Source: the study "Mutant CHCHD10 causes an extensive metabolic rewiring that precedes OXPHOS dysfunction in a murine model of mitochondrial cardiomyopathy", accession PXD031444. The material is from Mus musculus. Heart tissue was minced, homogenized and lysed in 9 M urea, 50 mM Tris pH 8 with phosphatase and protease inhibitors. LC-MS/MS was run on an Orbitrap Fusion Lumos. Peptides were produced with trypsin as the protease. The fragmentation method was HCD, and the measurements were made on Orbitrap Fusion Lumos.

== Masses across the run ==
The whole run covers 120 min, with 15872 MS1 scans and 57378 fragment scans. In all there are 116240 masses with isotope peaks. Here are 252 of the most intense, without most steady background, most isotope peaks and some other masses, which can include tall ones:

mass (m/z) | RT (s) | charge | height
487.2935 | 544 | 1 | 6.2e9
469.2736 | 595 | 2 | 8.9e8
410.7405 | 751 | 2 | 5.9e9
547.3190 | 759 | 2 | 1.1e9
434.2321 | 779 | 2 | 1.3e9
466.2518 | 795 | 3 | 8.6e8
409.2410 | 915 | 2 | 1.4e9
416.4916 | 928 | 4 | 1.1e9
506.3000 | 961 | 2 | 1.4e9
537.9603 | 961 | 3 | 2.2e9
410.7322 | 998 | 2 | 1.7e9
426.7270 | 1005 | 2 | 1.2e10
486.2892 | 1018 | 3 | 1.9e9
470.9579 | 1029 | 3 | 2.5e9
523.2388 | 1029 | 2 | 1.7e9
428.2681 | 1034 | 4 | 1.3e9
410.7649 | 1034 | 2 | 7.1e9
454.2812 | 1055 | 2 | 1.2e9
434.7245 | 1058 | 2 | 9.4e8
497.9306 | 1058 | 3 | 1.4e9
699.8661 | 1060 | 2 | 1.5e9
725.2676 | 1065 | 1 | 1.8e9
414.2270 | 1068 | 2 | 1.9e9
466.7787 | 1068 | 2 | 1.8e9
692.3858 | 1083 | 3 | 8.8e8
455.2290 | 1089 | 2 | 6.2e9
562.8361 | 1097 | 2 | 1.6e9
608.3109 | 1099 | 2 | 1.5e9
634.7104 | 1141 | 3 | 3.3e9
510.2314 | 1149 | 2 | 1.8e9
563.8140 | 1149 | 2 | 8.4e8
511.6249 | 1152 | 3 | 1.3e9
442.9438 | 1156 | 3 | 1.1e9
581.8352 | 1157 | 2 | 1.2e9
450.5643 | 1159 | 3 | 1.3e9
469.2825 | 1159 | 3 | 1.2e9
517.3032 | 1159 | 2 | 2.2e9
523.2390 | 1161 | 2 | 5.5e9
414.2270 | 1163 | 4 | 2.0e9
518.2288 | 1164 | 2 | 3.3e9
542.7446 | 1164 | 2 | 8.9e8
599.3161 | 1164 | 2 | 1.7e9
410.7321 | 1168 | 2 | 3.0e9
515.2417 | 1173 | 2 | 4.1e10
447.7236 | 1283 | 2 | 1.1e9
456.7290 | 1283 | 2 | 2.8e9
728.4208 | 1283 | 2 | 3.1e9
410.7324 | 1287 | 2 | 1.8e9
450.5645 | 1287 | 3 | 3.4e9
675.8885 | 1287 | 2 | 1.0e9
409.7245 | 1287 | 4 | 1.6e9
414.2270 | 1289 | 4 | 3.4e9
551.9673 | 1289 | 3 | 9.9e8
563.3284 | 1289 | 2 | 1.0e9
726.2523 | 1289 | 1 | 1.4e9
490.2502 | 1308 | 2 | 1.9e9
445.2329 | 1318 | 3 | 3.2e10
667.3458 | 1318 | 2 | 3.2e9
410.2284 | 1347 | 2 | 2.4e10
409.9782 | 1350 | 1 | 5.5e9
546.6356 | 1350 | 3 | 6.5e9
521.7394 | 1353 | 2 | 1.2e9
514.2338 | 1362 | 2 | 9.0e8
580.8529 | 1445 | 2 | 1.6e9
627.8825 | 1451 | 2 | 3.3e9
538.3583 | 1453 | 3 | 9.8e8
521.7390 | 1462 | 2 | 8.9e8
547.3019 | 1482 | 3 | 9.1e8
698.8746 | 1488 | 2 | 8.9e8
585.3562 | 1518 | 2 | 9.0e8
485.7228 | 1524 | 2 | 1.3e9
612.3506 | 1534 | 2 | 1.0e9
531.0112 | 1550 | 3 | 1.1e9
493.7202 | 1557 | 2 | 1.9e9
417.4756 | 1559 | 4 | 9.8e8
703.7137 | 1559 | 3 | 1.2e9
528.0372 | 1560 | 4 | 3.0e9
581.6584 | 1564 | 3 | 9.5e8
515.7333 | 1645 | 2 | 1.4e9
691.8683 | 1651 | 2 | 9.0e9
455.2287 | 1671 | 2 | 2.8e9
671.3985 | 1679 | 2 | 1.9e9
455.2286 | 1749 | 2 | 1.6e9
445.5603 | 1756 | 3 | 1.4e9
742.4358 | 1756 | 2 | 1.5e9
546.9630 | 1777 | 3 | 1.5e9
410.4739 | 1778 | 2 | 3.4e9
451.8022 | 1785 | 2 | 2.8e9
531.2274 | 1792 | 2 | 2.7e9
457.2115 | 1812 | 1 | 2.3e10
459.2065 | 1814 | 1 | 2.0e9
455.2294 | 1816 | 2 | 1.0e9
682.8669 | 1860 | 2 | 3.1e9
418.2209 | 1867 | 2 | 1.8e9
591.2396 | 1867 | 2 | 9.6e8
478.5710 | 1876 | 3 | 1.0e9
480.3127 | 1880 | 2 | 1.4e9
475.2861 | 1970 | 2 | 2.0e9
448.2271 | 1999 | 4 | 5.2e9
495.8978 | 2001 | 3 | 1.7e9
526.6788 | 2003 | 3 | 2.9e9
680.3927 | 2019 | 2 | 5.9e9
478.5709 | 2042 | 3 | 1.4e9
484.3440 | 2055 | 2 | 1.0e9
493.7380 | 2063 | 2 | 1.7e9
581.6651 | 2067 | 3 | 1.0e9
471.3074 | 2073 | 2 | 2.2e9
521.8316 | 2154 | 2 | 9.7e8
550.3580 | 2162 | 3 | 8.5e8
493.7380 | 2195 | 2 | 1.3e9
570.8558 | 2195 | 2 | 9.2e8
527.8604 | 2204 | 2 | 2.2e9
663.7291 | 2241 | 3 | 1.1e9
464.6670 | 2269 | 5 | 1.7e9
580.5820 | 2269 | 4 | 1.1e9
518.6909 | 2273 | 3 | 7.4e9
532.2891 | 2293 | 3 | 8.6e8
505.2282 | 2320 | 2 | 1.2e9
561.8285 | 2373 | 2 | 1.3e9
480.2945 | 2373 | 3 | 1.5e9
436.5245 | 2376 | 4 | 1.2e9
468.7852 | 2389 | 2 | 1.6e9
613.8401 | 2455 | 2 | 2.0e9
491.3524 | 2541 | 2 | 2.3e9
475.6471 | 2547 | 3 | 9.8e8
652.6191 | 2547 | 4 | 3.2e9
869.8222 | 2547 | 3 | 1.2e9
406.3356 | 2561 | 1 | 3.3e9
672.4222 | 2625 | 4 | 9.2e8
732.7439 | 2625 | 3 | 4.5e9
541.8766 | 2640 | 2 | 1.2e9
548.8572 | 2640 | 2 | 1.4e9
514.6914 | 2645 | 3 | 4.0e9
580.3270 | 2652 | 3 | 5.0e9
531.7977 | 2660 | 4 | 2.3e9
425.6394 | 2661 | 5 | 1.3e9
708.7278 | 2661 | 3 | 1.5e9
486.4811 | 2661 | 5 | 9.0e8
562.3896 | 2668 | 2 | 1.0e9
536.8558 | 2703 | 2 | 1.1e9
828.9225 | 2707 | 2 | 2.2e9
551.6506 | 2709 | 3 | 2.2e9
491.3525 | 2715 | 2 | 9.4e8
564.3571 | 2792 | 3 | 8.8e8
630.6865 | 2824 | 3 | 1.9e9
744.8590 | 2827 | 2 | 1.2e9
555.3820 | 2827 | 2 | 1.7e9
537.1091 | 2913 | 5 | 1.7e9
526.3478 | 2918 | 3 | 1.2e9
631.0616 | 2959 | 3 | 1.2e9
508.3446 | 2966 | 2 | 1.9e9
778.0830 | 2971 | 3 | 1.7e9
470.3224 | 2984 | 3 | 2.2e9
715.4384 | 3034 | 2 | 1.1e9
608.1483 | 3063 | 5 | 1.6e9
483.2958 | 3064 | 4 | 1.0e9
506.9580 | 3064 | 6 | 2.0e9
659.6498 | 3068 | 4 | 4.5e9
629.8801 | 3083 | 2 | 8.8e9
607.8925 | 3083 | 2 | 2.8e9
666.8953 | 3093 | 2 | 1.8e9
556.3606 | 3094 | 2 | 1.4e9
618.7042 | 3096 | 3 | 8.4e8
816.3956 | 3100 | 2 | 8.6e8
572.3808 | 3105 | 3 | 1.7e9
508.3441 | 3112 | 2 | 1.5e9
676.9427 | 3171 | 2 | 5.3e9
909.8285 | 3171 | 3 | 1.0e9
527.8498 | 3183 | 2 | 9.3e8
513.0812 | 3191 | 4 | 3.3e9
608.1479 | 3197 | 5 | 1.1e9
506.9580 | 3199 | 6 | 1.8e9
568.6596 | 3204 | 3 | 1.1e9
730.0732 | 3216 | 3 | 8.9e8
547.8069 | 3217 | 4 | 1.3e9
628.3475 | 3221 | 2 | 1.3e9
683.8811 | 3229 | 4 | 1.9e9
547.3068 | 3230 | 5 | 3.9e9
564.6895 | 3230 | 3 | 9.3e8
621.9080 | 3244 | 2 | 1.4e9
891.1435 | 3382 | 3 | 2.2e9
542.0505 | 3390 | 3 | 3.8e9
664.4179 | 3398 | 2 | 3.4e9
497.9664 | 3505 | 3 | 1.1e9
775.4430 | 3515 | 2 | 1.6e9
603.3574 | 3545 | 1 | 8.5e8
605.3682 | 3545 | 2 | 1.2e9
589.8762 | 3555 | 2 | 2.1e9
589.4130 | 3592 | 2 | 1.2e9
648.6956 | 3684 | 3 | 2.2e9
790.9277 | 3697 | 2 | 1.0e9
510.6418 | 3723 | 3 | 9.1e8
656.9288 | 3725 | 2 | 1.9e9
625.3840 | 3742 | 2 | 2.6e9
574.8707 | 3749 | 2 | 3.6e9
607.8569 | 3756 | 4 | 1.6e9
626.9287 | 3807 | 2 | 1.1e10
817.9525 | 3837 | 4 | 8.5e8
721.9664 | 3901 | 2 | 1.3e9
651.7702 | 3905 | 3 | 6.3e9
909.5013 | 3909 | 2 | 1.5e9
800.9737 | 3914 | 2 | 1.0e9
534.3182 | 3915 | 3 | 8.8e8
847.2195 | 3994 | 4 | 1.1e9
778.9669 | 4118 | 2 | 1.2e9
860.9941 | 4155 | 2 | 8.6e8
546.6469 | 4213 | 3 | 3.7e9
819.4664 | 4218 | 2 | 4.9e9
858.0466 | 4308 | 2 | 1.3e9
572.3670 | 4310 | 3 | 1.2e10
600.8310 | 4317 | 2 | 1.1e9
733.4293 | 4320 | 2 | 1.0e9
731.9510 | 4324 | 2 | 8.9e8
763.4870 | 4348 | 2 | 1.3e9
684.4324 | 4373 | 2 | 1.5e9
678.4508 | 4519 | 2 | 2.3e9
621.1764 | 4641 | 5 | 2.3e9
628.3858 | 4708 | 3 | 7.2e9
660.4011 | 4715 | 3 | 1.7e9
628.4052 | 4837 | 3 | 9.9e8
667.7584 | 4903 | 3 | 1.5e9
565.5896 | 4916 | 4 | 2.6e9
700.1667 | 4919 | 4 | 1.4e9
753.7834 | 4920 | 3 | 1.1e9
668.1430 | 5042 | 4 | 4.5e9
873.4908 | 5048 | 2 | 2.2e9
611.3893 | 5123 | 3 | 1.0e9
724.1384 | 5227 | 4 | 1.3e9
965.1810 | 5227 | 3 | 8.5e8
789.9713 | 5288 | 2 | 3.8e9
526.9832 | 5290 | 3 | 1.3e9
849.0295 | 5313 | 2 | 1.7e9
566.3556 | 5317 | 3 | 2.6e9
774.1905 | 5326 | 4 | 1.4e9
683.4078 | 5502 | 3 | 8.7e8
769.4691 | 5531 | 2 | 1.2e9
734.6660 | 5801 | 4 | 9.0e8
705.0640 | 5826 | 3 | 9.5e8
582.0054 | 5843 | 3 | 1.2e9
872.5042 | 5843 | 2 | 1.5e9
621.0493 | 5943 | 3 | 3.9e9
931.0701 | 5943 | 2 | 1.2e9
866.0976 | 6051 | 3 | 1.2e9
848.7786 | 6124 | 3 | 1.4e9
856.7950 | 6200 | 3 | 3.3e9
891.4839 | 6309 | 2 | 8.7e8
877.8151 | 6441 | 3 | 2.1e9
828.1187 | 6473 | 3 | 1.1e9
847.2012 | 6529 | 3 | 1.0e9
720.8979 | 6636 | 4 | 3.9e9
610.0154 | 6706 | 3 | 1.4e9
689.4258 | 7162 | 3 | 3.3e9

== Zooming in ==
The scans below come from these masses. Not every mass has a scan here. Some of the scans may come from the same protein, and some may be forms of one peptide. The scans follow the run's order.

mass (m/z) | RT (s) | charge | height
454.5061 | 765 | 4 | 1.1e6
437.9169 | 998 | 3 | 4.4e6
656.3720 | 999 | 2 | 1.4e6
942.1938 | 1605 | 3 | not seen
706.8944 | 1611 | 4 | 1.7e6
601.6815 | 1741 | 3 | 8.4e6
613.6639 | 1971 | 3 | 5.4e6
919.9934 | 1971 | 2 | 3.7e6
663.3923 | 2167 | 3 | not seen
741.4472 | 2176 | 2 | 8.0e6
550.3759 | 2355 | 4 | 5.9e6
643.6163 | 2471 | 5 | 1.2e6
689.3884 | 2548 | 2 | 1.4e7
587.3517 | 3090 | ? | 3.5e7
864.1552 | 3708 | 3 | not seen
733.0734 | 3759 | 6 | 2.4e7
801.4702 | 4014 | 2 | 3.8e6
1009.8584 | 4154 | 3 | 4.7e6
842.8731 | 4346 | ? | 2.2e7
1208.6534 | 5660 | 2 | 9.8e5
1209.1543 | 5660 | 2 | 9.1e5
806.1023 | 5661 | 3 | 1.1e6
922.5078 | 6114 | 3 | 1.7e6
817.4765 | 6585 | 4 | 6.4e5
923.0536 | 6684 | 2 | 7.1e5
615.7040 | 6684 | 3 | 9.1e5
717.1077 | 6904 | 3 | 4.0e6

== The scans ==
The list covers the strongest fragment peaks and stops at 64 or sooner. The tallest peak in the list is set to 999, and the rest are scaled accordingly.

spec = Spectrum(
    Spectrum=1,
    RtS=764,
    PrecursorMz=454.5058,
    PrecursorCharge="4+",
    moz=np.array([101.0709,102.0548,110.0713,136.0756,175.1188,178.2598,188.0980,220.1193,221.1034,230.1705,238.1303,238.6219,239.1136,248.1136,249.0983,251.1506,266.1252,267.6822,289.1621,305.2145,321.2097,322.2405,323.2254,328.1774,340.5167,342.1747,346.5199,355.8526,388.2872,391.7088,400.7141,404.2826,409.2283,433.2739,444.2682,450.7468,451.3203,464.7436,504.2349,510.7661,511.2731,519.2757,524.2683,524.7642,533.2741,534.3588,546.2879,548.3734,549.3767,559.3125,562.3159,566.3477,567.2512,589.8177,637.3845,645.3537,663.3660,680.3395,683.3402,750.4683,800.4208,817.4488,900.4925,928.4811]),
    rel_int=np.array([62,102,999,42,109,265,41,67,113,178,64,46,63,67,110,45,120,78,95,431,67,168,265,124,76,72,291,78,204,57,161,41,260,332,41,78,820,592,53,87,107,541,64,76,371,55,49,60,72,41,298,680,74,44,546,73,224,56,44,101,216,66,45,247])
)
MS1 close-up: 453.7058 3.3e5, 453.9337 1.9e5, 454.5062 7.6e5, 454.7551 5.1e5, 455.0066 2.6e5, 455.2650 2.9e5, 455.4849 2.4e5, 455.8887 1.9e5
Ions assigned:
451.32,y1+
566.35,y2+
637.38,y3+
750.47,y4+
444.27,y5++
433.27,b1+
562.32,b2+
663.37,b3+
800.42,b4+
400.71,b4++
928.48,b5+
464.74,b5++
533.27,b6++
355.85,b6+++
589.82,b7++
645.35,b3-H2O+
391.71,b4-H2O++
524.27,b6-H2O++
524.76,b6-NH3++
900.49,a5+
221.10,int. TH-H2O
238.13,int. HQ-CO
239.11,int. TH
251.15,int. HL
266.13,int. HQ
504.23,int. THQH
101.07,Imm-Q
102.05,Imm-E
110.07,Imm-H
305.21,tag ion
Peptide call: [+304.2071]-QETHQHLADK[+304.2071]
Confidence: 99%
Source protein: Small ribosomal subunit protein uS5m (Mrps5, Q99N87)

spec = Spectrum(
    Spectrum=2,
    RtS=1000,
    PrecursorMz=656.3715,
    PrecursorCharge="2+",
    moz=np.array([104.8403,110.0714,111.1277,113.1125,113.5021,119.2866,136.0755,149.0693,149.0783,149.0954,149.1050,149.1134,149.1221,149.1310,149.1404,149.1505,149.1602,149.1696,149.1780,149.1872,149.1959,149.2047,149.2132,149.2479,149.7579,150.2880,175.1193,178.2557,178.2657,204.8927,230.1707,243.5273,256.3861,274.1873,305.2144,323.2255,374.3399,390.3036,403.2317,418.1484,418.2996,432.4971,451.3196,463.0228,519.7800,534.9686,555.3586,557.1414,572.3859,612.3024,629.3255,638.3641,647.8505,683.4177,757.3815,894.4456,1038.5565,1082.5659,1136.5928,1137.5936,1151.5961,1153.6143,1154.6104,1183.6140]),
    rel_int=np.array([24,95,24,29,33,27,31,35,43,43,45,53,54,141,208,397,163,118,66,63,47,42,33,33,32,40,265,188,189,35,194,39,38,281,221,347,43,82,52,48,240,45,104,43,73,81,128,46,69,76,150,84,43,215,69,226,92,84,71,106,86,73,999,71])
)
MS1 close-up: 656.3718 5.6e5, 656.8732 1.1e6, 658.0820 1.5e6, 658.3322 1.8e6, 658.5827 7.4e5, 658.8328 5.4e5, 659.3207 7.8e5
Ions assigned:
175.12,y1+
274.19,y2+
403.23,y3+
629.33,y5+
757.38,y6+
894.45,y7+
418.30,b1+
555.36,b2+
683.42,b3+
1038.56,b6+
519.78,b6++
612.30,y5-NH3+
390.30,a1+
110.07,Imm-H
305.21,tag ion
Peptide call: [+304.2071]-LHQPEEVR
Confidence: 99%
Source protein: Ectonucleoside triphosphate diphosphohydrolase 5 (Entpd5, Q9WUZ9)

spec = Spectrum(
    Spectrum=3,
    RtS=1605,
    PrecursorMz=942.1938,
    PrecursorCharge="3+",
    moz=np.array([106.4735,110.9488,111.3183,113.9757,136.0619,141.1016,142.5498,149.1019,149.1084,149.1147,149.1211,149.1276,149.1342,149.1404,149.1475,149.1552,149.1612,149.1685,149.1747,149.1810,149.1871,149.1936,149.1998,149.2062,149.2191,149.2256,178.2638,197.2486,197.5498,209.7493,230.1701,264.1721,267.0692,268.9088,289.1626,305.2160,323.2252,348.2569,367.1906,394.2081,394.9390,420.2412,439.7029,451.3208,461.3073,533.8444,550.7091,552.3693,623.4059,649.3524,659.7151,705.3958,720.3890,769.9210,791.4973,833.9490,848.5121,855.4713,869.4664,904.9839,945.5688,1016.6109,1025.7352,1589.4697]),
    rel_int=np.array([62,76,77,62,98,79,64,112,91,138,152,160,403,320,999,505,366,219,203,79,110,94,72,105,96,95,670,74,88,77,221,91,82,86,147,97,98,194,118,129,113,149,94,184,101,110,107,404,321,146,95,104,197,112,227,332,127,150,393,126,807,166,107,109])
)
Ions assigned:
451.32,y1+
552.37,y2+
623.41,y3+
791.50,y5+
848.51,y6+
945.57,y7+
1016.61,y8+
420.24,b1+
649.35,b3+
720.39,b4+
705.40,b7++
769.92,b8++
833.95,b9++
869.47,b10++
904.98,b11++
394.21,int. PGPAA
305.22,tag ion
Peptide call: [+304.2071]-DTQAEK[+304.2071]QEQAAAPGPAATK[+304.2071]
Confidence: 99%
Source protein: Cell cycle exit and neuronal differentiation protein 1 (Cend1, Q9JKC6)

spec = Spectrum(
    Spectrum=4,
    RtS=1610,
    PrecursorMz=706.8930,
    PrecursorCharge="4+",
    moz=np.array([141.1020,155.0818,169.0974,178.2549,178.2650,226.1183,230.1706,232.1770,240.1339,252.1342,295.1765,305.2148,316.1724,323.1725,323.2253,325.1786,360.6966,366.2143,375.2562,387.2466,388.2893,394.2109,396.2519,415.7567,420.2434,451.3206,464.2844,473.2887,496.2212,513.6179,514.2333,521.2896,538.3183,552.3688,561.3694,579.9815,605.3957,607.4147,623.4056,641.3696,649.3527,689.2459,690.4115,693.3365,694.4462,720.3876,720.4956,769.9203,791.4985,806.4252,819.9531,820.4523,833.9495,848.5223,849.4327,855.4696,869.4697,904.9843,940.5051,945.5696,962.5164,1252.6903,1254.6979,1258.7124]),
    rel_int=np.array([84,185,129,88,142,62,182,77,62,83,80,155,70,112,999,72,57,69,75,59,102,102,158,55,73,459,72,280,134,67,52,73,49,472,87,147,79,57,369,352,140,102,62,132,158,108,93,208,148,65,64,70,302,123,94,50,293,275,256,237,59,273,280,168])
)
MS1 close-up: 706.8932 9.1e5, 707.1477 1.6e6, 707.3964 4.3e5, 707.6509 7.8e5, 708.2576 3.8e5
The same neutral mass as scan 3, in a different charge state and at about the same time. Shared peaks include that scan's b10++, b11++, y1+, y2+, y3+, y5+, y6+ and y7+.
Ions assigned:
451.32,y1+
552.37,y2+
623.41,y3+
694.45,y4+
791.50,y5+
396.25,y5++
848.52,y6+
945.57,y7+
473.29,y7++
420.24,b1+
521.29,b2+
649.35,b3+
720.39,b4+
849.43,b5+
641.37,b6++
769.92,b8++
833.95,b9++
869.47,b10++
904.98,b11++
940.51,b12++
605.40,y3-H2O+
387.25,y5-H2O++
415.76,y6-H2O++
464.28,y7-H2O++
141.10,int. AP-CO
155.08,int. PG
169.10,int. AP
226.12,int. APG
240.13,int. AAP
252.13,int. PGP
323.17,int. APGP
394.21,int. PGPAA
561.37,int. K[+304.2071]Q
690.41,int. EK[+304.2071]Q
305.21,tag ion
Peptide call: [+304.2071]-DTQAEK[+304.2071]QEQAAAPGPAATK[+304.2071]
Confidence: 90%
Source protein: Cell cycle exit and neuronal differentiation protein 1 (Cend1, Q9JKC6)

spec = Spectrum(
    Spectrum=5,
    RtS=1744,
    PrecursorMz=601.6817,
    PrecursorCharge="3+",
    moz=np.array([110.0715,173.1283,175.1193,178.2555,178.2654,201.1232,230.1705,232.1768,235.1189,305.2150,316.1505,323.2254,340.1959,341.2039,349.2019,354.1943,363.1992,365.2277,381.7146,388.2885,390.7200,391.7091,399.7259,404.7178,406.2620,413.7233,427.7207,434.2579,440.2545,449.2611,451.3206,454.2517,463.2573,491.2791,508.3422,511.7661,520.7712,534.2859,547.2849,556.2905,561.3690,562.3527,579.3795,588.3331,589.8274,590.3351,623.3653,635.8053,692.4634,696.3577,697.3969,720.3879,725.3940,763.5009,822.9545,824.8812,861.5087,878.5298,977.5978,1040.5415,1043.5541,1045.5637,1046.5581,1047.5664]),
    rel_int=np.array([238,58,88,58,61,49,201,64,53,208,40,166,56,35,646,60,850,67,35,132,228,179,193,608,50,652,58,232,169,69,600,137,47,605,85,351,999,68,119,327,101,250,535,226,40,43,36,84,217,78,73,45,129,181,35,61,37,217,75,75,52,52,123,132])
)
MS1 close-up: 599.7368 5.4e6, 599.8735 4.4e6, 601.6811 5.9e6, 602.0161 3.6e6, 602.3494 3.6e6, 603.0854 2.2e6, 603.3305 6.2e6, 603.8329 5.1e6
Ions assigned:
451.32,y1+
579.38,y2+
692.46,y3+
763.50,y4+
878.53,y5+
977.60,y6+
434.26,b1+
491.28,b2+
588.33,b3+
725.39,b4+
363.20,b4++
413.72,b5++
463.26,b6++
1040.54,b7+
520.77,b7++
556.29,b8++
561.37,y2-H2O+
562.35,y2-NH3+
861.51,y5-NH3+
354.19,b4-H2O++
404.72,b5-H2O++
454.25,b6-H2O++
511.77,b7-H2O++
547.28,b8-H2O++
406.26,a1+
697.40,a4+
173.13,int. TV-CO
201.12,int. TV
235.12,int. PH
316.15,int. TVD
110.07,Imm-H
305.22,tag ion
Peptide call: [+304.2071]-EGPHTVDAIQK[+304.2071]
Confidence: 99%
Source protein: Dystrophin (Dmd, P11531)

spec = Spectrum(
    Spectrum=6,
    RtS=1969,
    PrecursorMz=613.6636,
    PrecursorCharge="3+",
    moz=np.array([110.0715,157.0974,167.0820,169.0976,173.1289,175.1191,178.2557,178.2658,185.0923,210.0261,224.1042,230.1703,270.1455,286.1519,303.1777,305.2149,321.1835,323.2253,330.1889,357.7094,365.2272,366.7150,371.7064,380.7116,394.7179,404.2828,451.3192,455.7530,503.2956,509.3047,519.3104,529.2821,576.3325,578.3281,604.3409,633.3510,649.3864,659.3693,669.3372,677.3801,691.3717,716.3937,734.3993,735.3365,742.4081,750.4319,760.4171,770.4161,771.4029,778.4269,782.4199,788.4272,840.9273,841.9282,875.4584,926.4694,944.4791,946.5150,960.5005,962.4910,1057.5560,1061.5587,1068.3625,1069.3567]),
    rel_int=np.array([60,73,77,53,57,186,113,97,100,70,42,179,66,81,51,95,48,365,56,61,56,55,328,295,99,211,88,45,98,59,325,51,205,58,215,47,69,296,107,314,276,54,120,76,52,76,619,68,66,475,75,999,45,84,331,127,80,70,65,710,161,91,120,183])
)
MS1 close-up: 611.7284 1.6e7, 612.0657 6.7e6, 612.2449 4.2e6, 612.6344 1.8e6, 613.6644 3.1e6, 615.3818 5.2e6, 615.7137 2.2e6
Ions assigned:
175.12,y1+
303.18,y2+
503.30,y4+
604.34,y5+
691.37,y6+
788.43,y7+
394.72,y7++
875.46,y8+
962.49,y9+
1061.56,y10+
404.28,b1+
519.31,b2+
576.33,b3+
677.38,b4+
778.43,b5+
286.15,y2-NH3+
770.42,y7-H2O+
771.40,y7-NH3+
944.48,y9-H2O+
659.37,b4-H2O+
760.42,b5-H2O+
946.52,b7-H2O+
649.39,a4+
750.43,a5+
157.10,int. SP-CO
167.08,int. SP-H2O
185.09,int. SP
305.21,tag ion
Peptide call: [+304.2071]-VN[+0.9840]GTTVSSPSTSLQR
Confidence: 99%
Source protein: Dystrophin (Dmd, P11531)

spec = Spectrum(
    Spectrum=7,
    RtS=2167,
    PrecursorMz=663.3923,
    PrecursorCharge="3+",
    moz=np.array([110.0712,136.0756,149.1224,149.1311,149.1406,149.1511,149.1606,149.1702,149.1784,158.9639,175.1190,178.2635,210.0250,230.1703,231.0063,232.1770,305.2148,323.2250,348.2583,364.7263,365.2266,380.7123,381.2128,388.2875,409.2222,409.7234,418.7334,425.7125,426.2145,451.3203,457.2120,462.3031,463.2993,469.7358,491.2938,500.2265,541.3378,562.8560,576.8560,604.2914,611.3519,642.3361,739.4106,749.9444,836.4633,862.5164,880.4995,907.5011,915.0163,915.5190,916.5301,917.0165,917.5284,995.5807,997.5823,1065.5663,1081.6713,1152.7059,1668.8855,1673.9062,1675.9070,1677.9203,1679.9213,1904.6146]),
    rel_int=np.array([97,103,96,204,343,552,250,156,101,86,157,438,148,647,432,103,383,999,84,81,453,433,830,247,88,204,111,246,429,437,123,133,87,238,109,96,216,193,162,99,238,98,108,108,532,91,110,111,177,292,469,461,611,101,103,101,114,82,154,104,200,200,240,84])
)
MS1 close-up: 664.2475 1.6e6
Ions assigned:
451.32,y1+
611.35,y2+
739.41,y3+
836.46,y4+
418.73,y4++
907.50,y5+
1065.57,y7+
491.29,b1+
462.30,b2++
1081.67,b4+
541.34,b4++
1152.71,b5+
576.86,b5++
463.30,a1+
305.21,tag ion
Peptide call: [+304.2071]-WK[+304.2071]GTAPQC[+57.0215]K[+304.2071]
Confidence: 99%
Source protein: C4b-binding protein (C4bpa, P08607)

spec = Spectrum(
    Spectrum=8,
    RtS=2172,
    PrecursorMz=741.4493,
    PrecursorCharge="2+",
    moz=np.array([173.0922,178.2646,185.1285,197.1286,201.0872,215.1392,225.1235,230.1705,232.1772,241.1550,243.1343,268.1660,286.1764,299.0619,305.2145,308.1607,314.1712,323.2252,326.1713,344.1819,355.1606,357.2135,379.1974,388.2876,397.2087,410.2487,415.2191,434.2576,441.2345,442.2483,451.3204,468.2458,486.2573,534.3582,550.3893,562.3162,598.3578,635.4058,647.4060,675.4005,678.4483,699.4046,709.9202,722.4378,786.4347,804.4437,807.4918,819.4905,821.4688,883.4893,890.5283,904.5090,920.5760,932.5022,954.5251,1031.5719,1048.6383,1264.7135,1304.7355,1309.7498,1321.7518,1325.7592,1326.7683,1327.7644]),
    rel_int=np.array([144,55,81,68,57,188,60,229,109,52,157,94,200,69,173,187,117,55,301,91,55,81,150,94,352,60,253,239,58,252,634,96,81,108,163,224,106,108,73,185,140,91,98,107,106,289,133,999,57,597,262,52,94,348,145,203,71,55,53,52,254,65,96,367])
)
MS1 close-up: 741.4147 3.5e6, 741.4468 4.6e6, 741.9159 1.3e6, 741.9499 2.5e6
Ions assigned:
451.32,y1+
550.39,y2+
678.45,y3+
807.49,y4+
920.58,y5+
1048.64,y6+
434.26,b1+
562.32,b2+
675.40,b3+
804.44,b4+
932.50,b5+
1031.57,b6+
786.43,b4-H2O+
647.41,a3+
904.51,a5+
305.21,tag ion
Peptide call: [+304.2071]-EQLEQVK[+304.2071]
Confidence: 99%
Source protein: Dystrophin (Dmd, P11531)

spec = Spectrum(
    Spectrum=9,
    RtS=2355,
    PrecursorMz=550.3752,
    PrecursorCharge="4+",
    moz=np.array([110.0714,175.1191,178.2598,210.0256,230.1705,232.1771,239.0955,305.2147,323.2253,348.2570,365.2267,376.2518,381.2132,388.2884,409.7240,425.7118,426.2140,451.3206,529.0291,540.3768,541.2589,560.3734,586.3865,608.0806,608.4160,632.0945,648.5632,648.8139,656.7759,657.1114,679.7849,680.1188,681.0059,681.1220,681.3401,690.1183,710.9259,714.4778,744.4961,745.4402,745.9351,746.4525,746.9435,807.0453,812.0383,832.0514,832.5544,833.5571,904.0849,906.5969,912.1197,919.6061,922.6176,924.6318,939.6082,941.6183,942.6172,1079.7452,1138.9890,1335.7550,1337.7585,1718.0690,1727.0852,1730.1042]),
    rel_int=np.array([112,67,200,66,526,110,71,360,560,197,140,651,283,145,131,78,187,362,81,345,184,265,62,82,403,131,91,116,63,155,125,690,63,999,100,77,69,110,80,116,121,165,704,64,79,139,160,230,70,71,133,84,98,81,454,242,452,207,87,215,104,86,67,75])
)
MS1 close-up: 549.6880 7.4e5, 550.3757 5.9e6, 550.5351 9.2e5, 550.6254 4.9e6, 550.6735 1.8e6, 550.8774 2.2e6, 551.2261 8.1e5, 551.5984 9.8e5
Ions assigned:
451.32,y1+
1079.75,y4+
540.38,y4++
807.05,y6++
912.12,y8++
608.42,y8+++
376.25,b1+
586.39,b3+
560.37,b5++
348.26,a1+
744.50,int. PLTK[+304.2071]
305.21,tag ion
Peptide call: [+304.2071]-APLTK[+304.2071]PVK[+304.2071]K[+304.2071]
Confidence: 95%
Source protein: Cell cycle exit and neuronal differentiation protein 1 (Cend1, Q9JKC6)

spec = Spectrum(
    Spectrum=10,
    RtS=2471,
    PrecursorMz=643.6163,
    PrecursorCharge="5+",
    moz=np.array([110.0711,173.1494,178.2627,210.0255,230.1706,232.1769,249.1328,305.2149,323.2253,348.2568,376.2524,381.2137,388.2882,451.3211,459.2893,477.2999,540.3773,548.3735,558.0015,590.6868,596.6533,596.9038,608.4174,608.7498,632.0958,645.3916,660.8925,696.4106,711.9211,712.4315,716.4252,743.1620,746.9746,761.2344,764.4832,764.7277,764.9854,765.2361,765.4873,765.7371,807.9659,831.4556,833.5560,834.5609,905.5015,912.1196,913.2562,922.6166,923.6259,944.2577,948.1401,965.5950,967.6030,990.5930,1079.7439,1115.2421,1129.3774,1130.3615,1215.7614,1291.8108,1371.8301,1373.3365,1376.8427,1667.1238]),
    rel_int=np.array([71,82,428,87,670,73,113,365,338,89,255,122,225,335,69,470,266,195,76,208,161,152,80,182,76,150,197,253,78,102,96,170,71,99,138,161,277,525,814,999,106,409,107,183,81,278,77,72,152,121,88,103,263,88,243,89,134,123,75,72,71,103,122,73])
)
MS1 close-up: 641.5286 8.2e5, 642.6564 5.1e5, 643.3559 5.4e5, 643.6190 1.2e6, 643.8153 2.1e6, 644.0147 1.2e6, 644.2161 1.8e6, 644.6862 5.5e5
Against scan 9, the neutral mass is about 1015.57 Da heavier. Recurring here: that scan's b1+, y1+, y4+, y4++, y8++ and y8+++.
Ions assigned:
451.32,y1+
1079.74,y4+
540.38,y4++
912.12,y8++
608.42,y8+++
632.10,y9+++
913.26,y15+++
376.25,b1+
477.30,b2+
645.39,b4+
716.43,b5+
831.46,b6+
660.89,b8++
696.41,b9++
459.29,b2-H2O+
348.26,a1+
305.21,tag ion
Peptide call: [+304.2071]-ATPAADGK[+304.2071]APLTK[+304.2071]PVK[+304.2071]K[+304.2071]
Confidence: 99%
Source protein: Cell cycle exit and neuronal differentiation protein 1 (Cend1, Q9JKC6)

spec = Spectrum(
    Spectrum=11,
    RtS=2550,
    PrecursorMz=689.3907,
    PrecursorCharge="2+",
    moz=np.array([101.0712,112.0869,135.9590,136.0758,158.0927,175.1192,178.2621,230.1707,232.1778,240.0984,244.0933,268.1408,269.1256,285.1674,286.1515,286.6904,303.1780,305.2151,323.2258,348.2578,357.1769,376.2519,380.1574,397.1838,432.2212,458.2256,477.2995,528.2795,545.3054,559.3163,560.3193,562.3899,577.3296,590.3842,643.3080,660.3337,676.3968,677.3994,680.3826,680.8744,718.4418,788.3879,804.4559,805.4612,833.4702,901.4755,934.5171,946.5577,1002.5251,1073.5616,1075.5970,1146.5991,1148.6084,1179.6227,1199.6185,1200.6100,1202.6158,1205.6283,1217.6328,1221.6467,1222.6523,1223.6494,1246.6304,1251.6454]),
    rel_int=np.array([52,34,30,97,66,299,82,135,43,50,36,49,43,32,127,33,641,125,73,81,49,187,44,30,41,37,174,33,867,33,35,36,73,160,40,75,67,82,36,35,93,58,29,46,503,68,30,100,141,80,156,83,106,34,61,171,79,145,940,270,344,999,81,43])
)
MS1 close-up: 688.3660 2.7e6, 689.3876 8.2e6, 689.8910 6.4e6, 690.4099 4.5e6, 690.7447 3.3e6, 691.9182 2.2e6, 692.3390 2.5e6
Ions assigned:
175.12,y1+
303.18,y2+
432.22,y3+
545.31,y4+
660.33,y5+
788.39,y6+
901.48,y7+
1002.53,y8+
376.25,b1+
477.30,b2+
590.38,b3+
718.44,b4+
833.47,b5+
946.56,b6+
1075.60,b7+
158.09,y1-NH3+
285.17,y2-H2O+
286.15,y2-NH3+
528.28,y4-NH3+
643.31,y5-NH3+
348.26,a1+
562.39,a3+
680.38,precursor-H2O++
680.87,precursor-NH3++
244.09,int. QD
357.18,int. LQD
458.23,int. TLQD
101.07,Imm-Q
112.09,Imm-R-NH3
305.22,tag ion
Peptide call: [+304.2071]-ATLQDLEQR
Confidence: 99%
Source protein: Dystrophin (Dmd, P11531)

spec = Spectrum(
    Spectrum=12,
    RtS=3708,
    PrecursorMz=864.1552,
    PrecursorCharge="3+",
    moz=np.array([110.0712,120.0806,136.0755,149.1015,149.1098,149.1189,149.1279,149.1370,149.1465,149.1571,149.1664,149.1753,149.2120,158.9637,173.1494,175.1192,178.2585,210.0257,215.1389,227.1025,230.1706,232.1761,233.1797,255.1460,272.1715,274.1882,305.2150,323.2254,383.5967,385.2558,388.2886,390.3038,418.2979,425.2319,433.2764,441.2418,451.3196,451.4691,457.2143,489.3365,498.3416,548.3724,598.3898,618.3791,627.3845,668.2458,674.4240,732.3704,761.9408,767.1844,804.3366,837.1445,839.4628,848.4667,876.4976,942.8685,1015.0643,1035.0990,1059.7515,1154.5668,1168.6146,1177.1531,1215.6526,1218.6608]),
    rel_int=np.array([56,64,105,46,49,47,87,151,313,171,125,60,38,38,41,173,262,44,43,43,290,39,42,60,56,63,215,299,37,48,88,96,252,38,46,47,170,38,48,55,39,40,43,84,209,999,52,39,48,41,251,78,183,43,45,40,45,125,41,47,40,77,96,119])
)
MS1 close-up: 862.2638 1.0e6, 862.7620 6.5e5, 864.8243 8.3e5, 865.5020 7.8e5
Ions assigned:
175.12,y1+
272.17,y2+
385.26,y3+
498.34,y4+
627.38,y5+
839.46,y7+
418.30,b1+
489.34,b2+
618.38,b3+
848.47,b5+
761.94,b8++
255.15,y2-NH3+
390.30,a1+
305.22,tag ion
Peptide call: [+304.2071]-IAETEQNK[+304.2071]VEPDELLPR isolated at M+1
Confidence: 99%
Source protein: Cardiomyopathy-associated protein 5 (Cmya5, E9QLJ0)

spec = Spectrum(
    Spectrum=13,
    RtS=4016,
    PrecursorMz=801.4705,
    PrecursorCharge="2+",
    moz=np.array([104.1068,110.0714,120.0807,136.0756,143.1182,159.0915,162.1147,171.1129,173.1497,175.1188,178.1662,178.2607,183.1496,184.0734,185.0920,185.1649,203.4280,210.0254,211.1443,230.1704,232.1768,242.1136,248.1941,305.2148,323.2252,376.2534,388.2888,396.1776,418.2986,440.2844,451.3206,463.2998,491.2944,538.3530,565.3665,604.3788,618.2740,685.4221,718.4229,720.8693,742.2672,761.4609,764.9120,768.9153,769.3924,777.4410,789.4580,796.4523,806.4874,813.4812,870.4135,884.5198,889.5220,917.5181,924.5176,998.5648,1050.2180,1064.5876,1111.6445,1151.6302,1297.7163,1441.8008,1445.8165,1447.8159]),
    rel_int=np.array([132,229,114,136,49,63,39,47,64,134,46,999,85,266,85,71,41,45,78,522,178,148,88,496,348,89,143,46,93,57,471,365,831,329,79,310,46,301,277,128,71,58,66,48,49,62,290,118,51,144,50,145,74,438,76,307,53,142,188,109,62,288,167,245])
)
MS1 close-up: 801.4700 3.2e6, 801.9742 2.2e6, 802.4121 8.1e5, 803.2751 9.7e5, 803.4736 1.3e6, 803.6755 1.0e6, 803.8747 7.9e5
Ions assigned:
451.32,y1+
538.35,y2+
685.42,y3+
813.48,y4+
884.52,y5+
998.56,y6+
1111.64,y7+
491.29,b1+
604.38,b2+
718.42,b3+
789.46,b4+
917.52,b5+
1064.59,b6+
796.45,y4-NH3+
463.30,a1+
761.46,a4+
889.52,a5+
120.08,Imm-F
159.09,Imm-W
305.21,tag ion
Peptide call: [+304.2071]-WINAQFSK[+304.2071]
Confidence: 99%
Source protein: Dystrophin (Dmd, P11531)

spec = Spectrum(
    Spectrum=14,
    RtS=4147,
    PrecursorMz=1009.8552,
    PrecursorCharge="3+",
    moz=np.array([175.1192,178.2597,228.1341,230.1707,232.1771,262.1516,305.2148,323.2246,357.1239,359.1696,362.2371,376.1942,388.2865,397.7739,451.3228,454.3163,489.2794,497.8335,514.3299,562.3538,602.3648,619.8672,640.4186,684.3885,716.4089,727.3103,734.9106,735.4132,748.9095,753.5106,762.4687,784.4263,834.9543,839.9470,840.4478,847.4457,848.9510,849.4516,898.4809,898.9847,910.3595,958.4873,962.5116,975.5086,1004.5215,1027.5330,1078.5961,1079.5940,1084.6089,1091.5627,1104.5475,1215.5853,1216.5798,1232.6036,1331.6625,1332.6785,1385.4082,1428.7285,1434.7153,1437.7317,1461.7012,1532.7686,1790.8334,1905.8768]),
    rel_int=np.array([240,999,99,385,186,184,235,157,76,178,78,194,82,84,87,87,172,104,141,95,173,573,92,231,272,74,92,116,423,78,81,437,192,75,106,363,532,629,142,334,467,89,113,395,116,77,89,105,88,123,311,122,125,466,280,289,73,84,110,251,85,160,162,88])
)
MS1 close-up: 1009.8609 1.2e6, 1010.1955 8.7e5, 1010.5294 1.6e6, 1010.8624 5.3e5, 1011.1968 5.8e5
Ions assigned:
175.12,y1+
262.15,y2+
376.19,y3+
489.28,y4+
602.36,y5+
716.41,y6+
847.45,y7+
975.51,y8+
1104.55,y9+
1232.60,y10+
1331.66,y11+
362.24,b1+
397.77,b2++
454.32,b3++
497.83,b4++
562.35,b5++
619.87,b6++
684.39,b7++
748.91,b8++
784.43,b9++
848.95,b10++
898.48,b11++
962.51,b12++
359.17,y3-NH3+
958.49,y8-NH3+
1215.59,y10-NH3+
839.95,b10-H2O++
228.13,int. VQ
762.47,int. K[+304.2071]LSE
305.21,tag ion
840.45,b10-H2O++ M+1
849.45,b10++ M+1
1216.58,y10-NH3+ M+1
Peptide call: [+304.2071]-GK[+304.2071]LSEDEEAEVQEQMNLLNSR
Confidence: 99%
Source protein: Dystrophin (Dmd, P11531)

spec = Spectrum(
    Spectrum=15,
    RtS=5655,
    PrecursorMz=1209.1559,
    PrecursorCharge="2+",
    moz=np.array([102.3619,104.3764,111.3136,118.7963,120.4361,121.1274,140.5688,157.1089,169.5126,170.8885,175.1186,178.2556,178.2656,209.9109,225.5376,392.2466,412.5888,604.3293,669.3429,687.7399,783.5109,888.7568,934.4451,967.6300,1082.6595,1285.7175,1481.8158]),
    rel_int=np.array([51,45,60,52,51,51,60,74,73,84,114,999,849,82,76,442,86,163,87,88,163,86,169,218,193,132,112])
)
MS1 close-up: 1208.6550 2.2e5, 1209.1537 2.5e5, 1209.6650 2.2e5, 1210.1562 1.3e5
Ions assigned:
175.12,y1+
783.51,y7+
967.63,y9+
1082.66,y10+
392.25,b1+
604.33,b3+
934.45,b6+
157.11,y1-H2O+
Peptide call: [+304.2071]-SPDSENVVSDDLAPTLLALR isolated at M+1
Confidence: 90%
Source protein: Cardiomyopathy-associated protein 5 (Cmya5, E9QLJ0)

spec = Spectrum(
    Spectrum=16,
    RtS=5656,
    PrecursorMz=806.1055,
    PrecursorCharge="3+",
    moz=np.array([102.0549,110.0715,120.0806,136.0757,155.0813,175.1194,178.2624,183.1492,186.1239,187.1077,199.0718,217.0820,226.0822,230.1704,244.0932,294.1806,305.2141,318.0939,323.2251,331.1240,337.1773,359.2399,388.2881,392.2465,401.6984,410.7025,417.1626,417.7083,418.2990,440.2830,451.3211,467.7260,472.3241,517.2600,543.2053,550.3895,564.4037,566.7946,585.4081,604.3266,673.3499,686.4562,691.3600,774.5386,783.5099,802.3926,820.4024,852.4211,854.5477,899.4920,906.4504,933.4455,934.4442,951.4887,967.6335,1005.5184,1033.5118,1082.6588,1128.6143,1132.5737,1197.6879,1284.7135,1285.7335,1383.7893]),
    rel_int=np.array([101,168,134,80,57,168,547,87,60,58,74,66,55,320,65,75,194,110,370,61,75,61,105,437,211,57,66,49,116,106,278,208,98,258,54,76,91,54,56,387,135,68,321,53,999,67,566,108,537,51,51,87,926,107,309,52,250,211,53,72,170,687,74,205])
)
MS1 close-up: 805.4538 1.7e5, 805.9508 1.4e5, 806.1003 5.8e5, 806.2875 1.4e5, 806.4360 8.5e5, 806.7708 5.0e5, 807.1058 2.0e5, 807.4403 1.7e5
Ions assigned:
175.12,y1+
359.24,y3+
472.32,y4+
585.41,y5+
686.46,y6+
783.51,y7+
854.55,y8+
967.63,y9+
1082.66,y10+
1197.69,y11+
1284.71,y12+
1383.79,y13+
392.25,b1+
604.33,b3+
691.36,b4+
820.40,b5+
934.44,b6+
1033.51,b7+
1132.57,b8+
673.35,b4-H2O+
802.39,b5-H2O+
906.45,a6+
1005.52,a7+
187.11,int. VS
199.07,int. SE-H2O
217.08,int. SE
226.08,int. EN-H2O
244.09,int. EN
318.09,int. SDD
331.12,int. SEN
417.16,int. VSDD
543.21,int. PDSEN
102.05,Imm-E
305.21,tag ion
Peptide call: [+304.2071]-SPDSENVVSDDLAPTLLALR
Confidence: 99%
Source protein: Cardiomyopathy-associated protein 5 (Cmya5, E9QLJ0)

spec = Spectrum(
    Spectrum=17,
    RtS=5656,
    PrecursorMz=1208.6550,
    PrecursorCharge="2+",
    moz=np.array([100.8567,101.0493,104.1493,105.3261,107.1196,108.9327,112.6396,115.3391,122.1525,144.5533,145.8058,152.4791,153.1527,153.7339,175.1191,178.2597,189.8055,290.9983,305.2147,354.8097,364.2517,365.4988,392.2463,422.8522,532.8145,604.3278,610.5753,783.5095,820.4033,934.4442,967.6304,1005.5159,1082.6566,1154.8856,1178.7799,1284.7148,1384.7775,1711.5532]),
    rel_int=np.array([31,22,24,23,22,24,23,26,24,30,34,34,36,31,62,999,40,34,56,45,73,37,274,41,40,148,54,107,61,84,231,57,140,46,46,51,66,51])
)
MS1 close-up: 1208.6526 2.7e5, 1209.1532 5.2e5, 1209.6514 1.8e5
The same neutral mass as scan 16, in a different charge state and at about the same time. The peaks in common include that scan's b3+, b5+, b6+, y1+, y7+, y9+, y10+ and y12+.
Ions assigned:
175.12,y1+
783.51,y7+
967.63,y9+
1082.66,y10+
1284.71,y12+
392.25,b1+
604.33,b3+
820.40,b5+
934.44,b6+
364.25,a1+
305.21,tag ion
Peptide call: [+304.2071]-SPDSENVVSDDLAPTLLALR
Confidence: 90%
Source protein: Cardiomyopathy-associated protein 5 (Cmya5, E9QLJ0)

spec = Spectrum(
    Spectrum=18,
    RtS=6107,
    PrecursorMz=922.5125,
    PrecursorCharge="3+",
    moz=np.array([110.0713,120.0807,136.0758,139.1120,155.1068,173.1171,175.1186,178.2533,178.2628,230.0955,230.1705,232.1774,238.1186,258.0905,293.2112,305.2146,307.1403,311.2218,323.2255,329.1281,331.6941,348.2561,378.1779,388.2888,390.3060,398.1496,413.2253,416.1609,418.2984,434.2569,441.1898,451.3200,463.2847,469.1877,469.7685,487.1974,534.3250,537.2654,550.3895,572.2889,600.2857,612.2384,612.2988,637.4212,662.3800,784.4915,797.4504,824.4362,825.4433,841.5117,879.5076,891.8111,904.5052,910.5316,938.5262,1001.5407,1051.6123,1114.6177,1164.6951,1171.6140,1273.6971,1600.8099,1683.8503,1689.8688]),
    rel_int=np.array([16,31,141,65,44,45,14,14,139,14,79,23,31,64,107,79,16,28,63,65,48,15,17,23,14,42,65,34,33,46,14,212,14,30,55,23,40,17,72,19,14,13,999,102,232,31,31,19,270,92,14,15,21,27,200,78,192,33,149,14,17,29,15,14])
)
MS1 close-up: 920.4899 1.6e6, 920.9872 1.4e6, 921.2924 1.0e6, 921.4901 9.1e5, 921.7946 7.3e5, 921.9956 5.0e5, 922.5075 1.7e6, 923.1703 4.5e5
Ions assigned: nothing assigned
Peptide call: no confident match
A peptide near this m/z would explain some peaks: [+304.2071]-TGAQYILLPC[+57.0215]ASALC[+57.0215]GFSVK[+304.2071], 3+, precursor 922.17. Ions: y1+ 451.32, b2+ 463.28, y2+ 550.39, y3+ 637.42, b4+ 662.38, y4+ 784.49, b5+ 825.44, y5+ 841.51, b6+ 938.53, y6+ 1001.54, b7+ 1051.61, y7+ 1114.62, b8+ 1164.70, y12+ 1600.81

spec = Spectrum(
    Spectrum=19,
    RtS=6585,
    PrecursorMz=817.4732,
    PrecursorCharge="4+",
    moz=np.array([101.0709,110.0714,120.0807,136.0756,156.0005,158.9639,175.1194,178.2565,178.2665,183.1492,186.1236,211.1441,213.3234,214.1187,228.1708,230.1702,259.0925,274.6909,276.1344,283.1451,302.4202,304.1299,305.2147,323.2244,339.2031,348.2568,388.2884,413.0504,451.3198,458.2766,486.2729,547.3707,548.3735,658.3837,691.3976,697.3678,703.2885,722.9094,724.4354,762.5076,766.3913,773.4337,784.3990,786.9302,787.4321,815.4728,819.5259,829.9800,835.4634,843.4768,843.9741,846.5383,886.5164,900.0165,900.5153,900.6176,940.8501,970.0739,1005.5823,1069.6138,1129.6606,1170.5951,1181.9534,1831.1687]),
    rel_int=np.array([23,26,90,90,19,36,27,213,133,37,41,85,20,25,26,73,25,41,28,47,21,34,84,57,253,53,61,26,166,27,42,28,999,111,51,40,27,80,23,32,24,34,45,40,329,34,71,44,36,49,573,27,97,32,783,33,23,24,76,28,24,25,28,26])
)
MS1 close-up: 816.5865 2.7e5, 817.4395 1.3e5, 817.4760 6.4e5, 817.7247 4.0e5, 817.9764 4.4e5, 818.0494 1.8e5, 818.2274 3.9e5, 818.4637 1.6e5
Ions assigned:
451.32,y1+
548.37,y2+
274.69,y2++
762.51,y4+
819.53,y5+
1129.66,y7+
697.37,b3+
784.40,b4+
658.38,b6++
722.91,b7++
787.43,b8++
843.97,b9++
900.52,b10++
1005.58,b12++
1069.61,b13++
766.39,b4-H2O+
835.46,b9-NH3++
183.15,int. IP-CO
211.14,int. IP
259.09,int. EE
276.13,int. QF
339.20,int. PLQ
486.27,int. PLQF
691.40,int. K[+304.2071]EE
101.07,Imm-Q
120.08,Imm-F
136.08,Imm-Y
305.21,tag ion
Peptide call: [+304.2071]-MFNSVK[+304.2071]EELIPLQFYGTLPK[+304.2071]
Confidence: 99%
Source protein: Cardiomyopathy-associated protein 5 (Cmya5, E9QLJ0)

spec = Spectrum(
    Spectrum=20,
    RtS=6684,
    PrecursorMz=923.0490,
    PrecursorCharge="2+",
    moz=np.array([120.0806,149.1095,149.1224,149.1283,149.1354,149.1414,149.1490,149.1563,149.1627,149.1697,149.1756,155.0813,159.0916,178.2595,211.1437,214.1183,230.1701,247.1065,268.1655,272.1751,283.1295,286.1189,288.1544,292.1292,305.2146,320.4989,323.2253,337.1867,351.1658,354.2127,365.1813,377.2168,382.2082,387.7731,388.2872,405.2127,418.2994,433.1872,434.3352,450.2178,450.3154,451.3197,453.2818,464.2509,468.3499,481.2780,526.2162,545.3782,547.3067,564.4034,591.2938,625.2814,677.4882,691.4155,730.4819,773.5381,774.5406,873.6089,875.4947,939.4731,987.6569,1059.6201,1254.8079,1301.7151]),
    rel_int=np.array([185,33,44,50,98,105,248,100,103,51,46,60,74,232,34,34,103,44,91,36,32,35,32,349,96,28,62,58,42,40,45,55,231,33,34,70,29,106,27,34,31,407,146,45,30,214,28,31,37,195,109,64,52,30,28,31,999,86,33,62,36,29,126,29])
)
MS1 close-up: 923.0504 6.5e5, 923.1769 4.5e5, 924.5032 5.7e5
Ions assigned:
451.32,y1+
564.40,y2+
677.49,y3+
774.54,y4+
873.61,y5+
987.66,y6+
1254.81,y9+
292.13,b3+
405.21,b4+
591.29,b5+
377.22,a4+
155.08,int. PG
211.14,int. PL
214.12,int. NV
268.17,int. PGL
382.21,int. PGLN
481.28,int. PGLNV
120.08,Imm-F
159.09,Imm-W
305.21,tag ion
Peptide call: SGFLWPGLNVPLIK[+304.2071]
Confidence: 99%
Source protein: Small ribosomal subunit protein uS5m (Mrps5, Q99N87)

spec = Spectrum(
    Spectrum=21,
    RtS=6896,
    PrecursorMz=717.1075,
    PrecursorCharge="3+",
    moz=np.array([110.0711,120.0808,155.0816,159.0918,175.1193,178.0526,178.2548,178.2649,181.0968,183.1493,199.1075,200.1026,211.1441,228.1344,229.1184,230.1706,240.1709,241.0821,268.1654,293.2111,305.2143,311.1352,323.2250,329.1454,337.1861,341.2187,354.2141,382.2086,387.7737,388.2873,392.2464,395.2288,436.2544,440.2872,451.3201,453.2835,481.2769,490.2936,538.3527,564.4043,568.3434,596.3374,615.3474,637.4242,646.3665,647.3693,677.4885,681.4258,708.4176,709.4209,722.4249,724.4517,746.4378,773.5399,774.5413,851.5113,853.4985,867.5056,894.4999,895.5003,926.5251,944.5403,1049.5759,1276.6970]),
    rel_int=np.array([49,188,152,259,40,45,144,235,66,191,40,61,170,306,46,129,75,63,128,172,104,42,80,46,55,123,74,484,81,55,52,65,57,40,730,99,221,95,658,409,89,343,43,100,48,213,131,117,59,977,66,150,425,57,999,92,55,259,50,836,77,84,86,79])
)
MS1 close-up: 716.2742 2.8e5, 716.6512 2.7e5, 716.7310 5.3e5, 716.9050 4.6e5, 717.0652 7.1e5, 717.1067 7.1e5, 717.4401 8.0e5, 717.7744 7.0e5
Compared with scan 20, this peptide measures about 304.22 Da heavier. Shared peaks include scan 20's y1+, y2+, y3+ and y4+. Moved by the same mass: that scan's b3+ to 596.34, b4+ to 709.42, b5+ to 895.50.
Ions assigned:
451.32,y1+
564.40,y2+
677.49,y3+
774.54,y4+
387.77,y4++
392.25,b1+
596.34,b3+
709.42,b4+
895.50,b5+
1049.58,b7+
1276.70,b9+
568.34,a3+
681.43,a4+
867.51,a5+
155.08,int. PG
183.15,int. PL-CO
211.14,int. PL
228.13,int. LN
268.17,int. PGL
382.21,int. PGLN
481.28,int. PGLNV
120.08,Imm-F
159.09,Imm-W
305.21,tag ion
Peptide call: [+304.2071]-SGFLWPGLNVPLIK[+304.2071]
Confidence: 99%
Source protein: Small ribosomal subunit protein uS5m (Mrps5, Q99N87)

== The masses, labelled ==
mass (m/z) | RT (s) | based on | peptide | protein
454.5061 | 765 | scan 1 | [+304.2071]-QETHQHLADK[+304.2071] | Mrps5
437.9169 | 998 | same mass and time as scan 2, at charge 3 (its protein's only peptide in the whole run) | [+304.2071]-LHQPEEVR | Entpd5 (rests on one peptide)
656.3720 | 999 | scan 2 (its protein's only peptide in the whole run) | [+304.2071]-LHQPEEVR | Entpd5 (rests on one peptide)
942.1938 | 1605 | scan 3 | [+304.2071]-DTQAEK[+304.2071]QEQAAAPGPAATK[+304.2071] | Cend1
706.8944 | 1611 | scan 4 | [+304.2071]-DTQAEK[+304.2071]QEQAAAPGPAATK[+304.2071] | Cend1
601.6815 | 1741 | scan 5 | [+304.2071]-EGPHTVDAIQK[+304.2071] | Dmd
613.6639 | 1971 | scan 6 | [+304.2071]-VN[+0.9840]GTTVSSPSTSLQR | Dmd
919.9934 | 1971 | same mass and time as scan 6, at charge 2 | [+304.2071]-VN[+0.9840]GTTVSSPSTSLQR | Dmd
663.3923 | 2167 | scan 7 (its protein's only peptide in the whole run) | [+304.2071]-WK[+304.2071]GTAPQC[+57.0215]K[+304.2071] | C4bpa (rests on one peptide)
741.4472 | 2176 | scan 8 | [+304.2071]-EQLEQVK[+304.2071] | Dmd
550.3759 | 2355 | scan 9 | [+304.2071]-APLTK[+304.2071]PVK[+304.2071]K[+304.2071] | Cend1
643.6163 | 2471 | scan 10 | [+304.2071]-ATPAADGK[+304.2071]APLTK[+304.2071]PVK[+304.2071]K[+304.2071] | Cend1
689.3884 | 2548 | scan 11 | [+304.2071]-ATLQDLEQR | Dmd
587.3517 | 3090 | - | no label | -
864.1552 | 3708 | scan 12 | [+304.2071]-IAETEQNK[+304.2071]VEPDELLPR isolated at M+1 | Cmya5
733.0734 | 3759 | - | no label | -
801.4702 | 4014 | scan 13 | [+304.2071]-WINAQFSK[+304.2071] | Dmd
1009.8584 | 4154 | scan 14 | [+304.2071]-GK[+304.2071]LSEDEEAEVQEQMNLLNSR | Dmd
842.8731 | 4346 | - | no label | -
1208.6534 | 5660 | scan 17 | [+304.2071]-SPDSENVVSDDLAPTLLALR | Cmya5
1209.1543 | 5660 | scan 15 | [+304.2071]-SPDSENVVSDDLAPTLLALR isolated at M+1 | Cmya5
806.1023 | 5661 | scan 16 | [+304.2071]-SPDSENVVSDDLAPTLLALR | Cmya5
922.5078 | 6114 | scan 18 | no label | -
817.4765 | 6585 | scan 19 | [+304.2071]-MFNSVK[+304.2071]EELIPLQFYGTLPK[+304.2071] | Cmya5
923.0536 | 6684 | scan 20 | SGFLWPGLNVPLIK[+304.2071] | Mrps5
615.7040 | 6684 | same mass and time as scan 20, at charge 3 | SGFLWPGLNVPLIK[+304.2071] | Mrps5
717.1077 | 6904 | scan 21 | [+304.2071]-SGFLWPGLNVPLIK[+304.2071] | Mrps5

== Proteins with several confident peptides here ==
- Scans 1, 20 and 21: 2 peptides of Small ribosomal subunit protein uS5m (Mrps5, Q99N87). These scans cover residues 139-152 and 358-367 of its 432 residues.
- Scans 3, 4, 9 and 10: 3 peptides of Cell cycle exit and neuronal differentiation protein 1 (Cend1, Q9JKC6). These scans cover residues 26-61 of its 149 residues.
- Scans 5, 6, 8, 11, 13 and 14: 6 peptides of Dystrophin (Dmd, P11531). These scans cover residues 24-31, 412-432, 2248-2254, 2508-2516, 2601-2611 and 3599-3613 of its 3678 residues.
- Scans 12, 15, 16, 17 and 19: 3 peptides of Cardiomyopathy-associated protein 5 (Cmya5, E9QLJ0). These scans cover residues 231-250, 1124-1140 and 1566-1585 of its 3676 residues.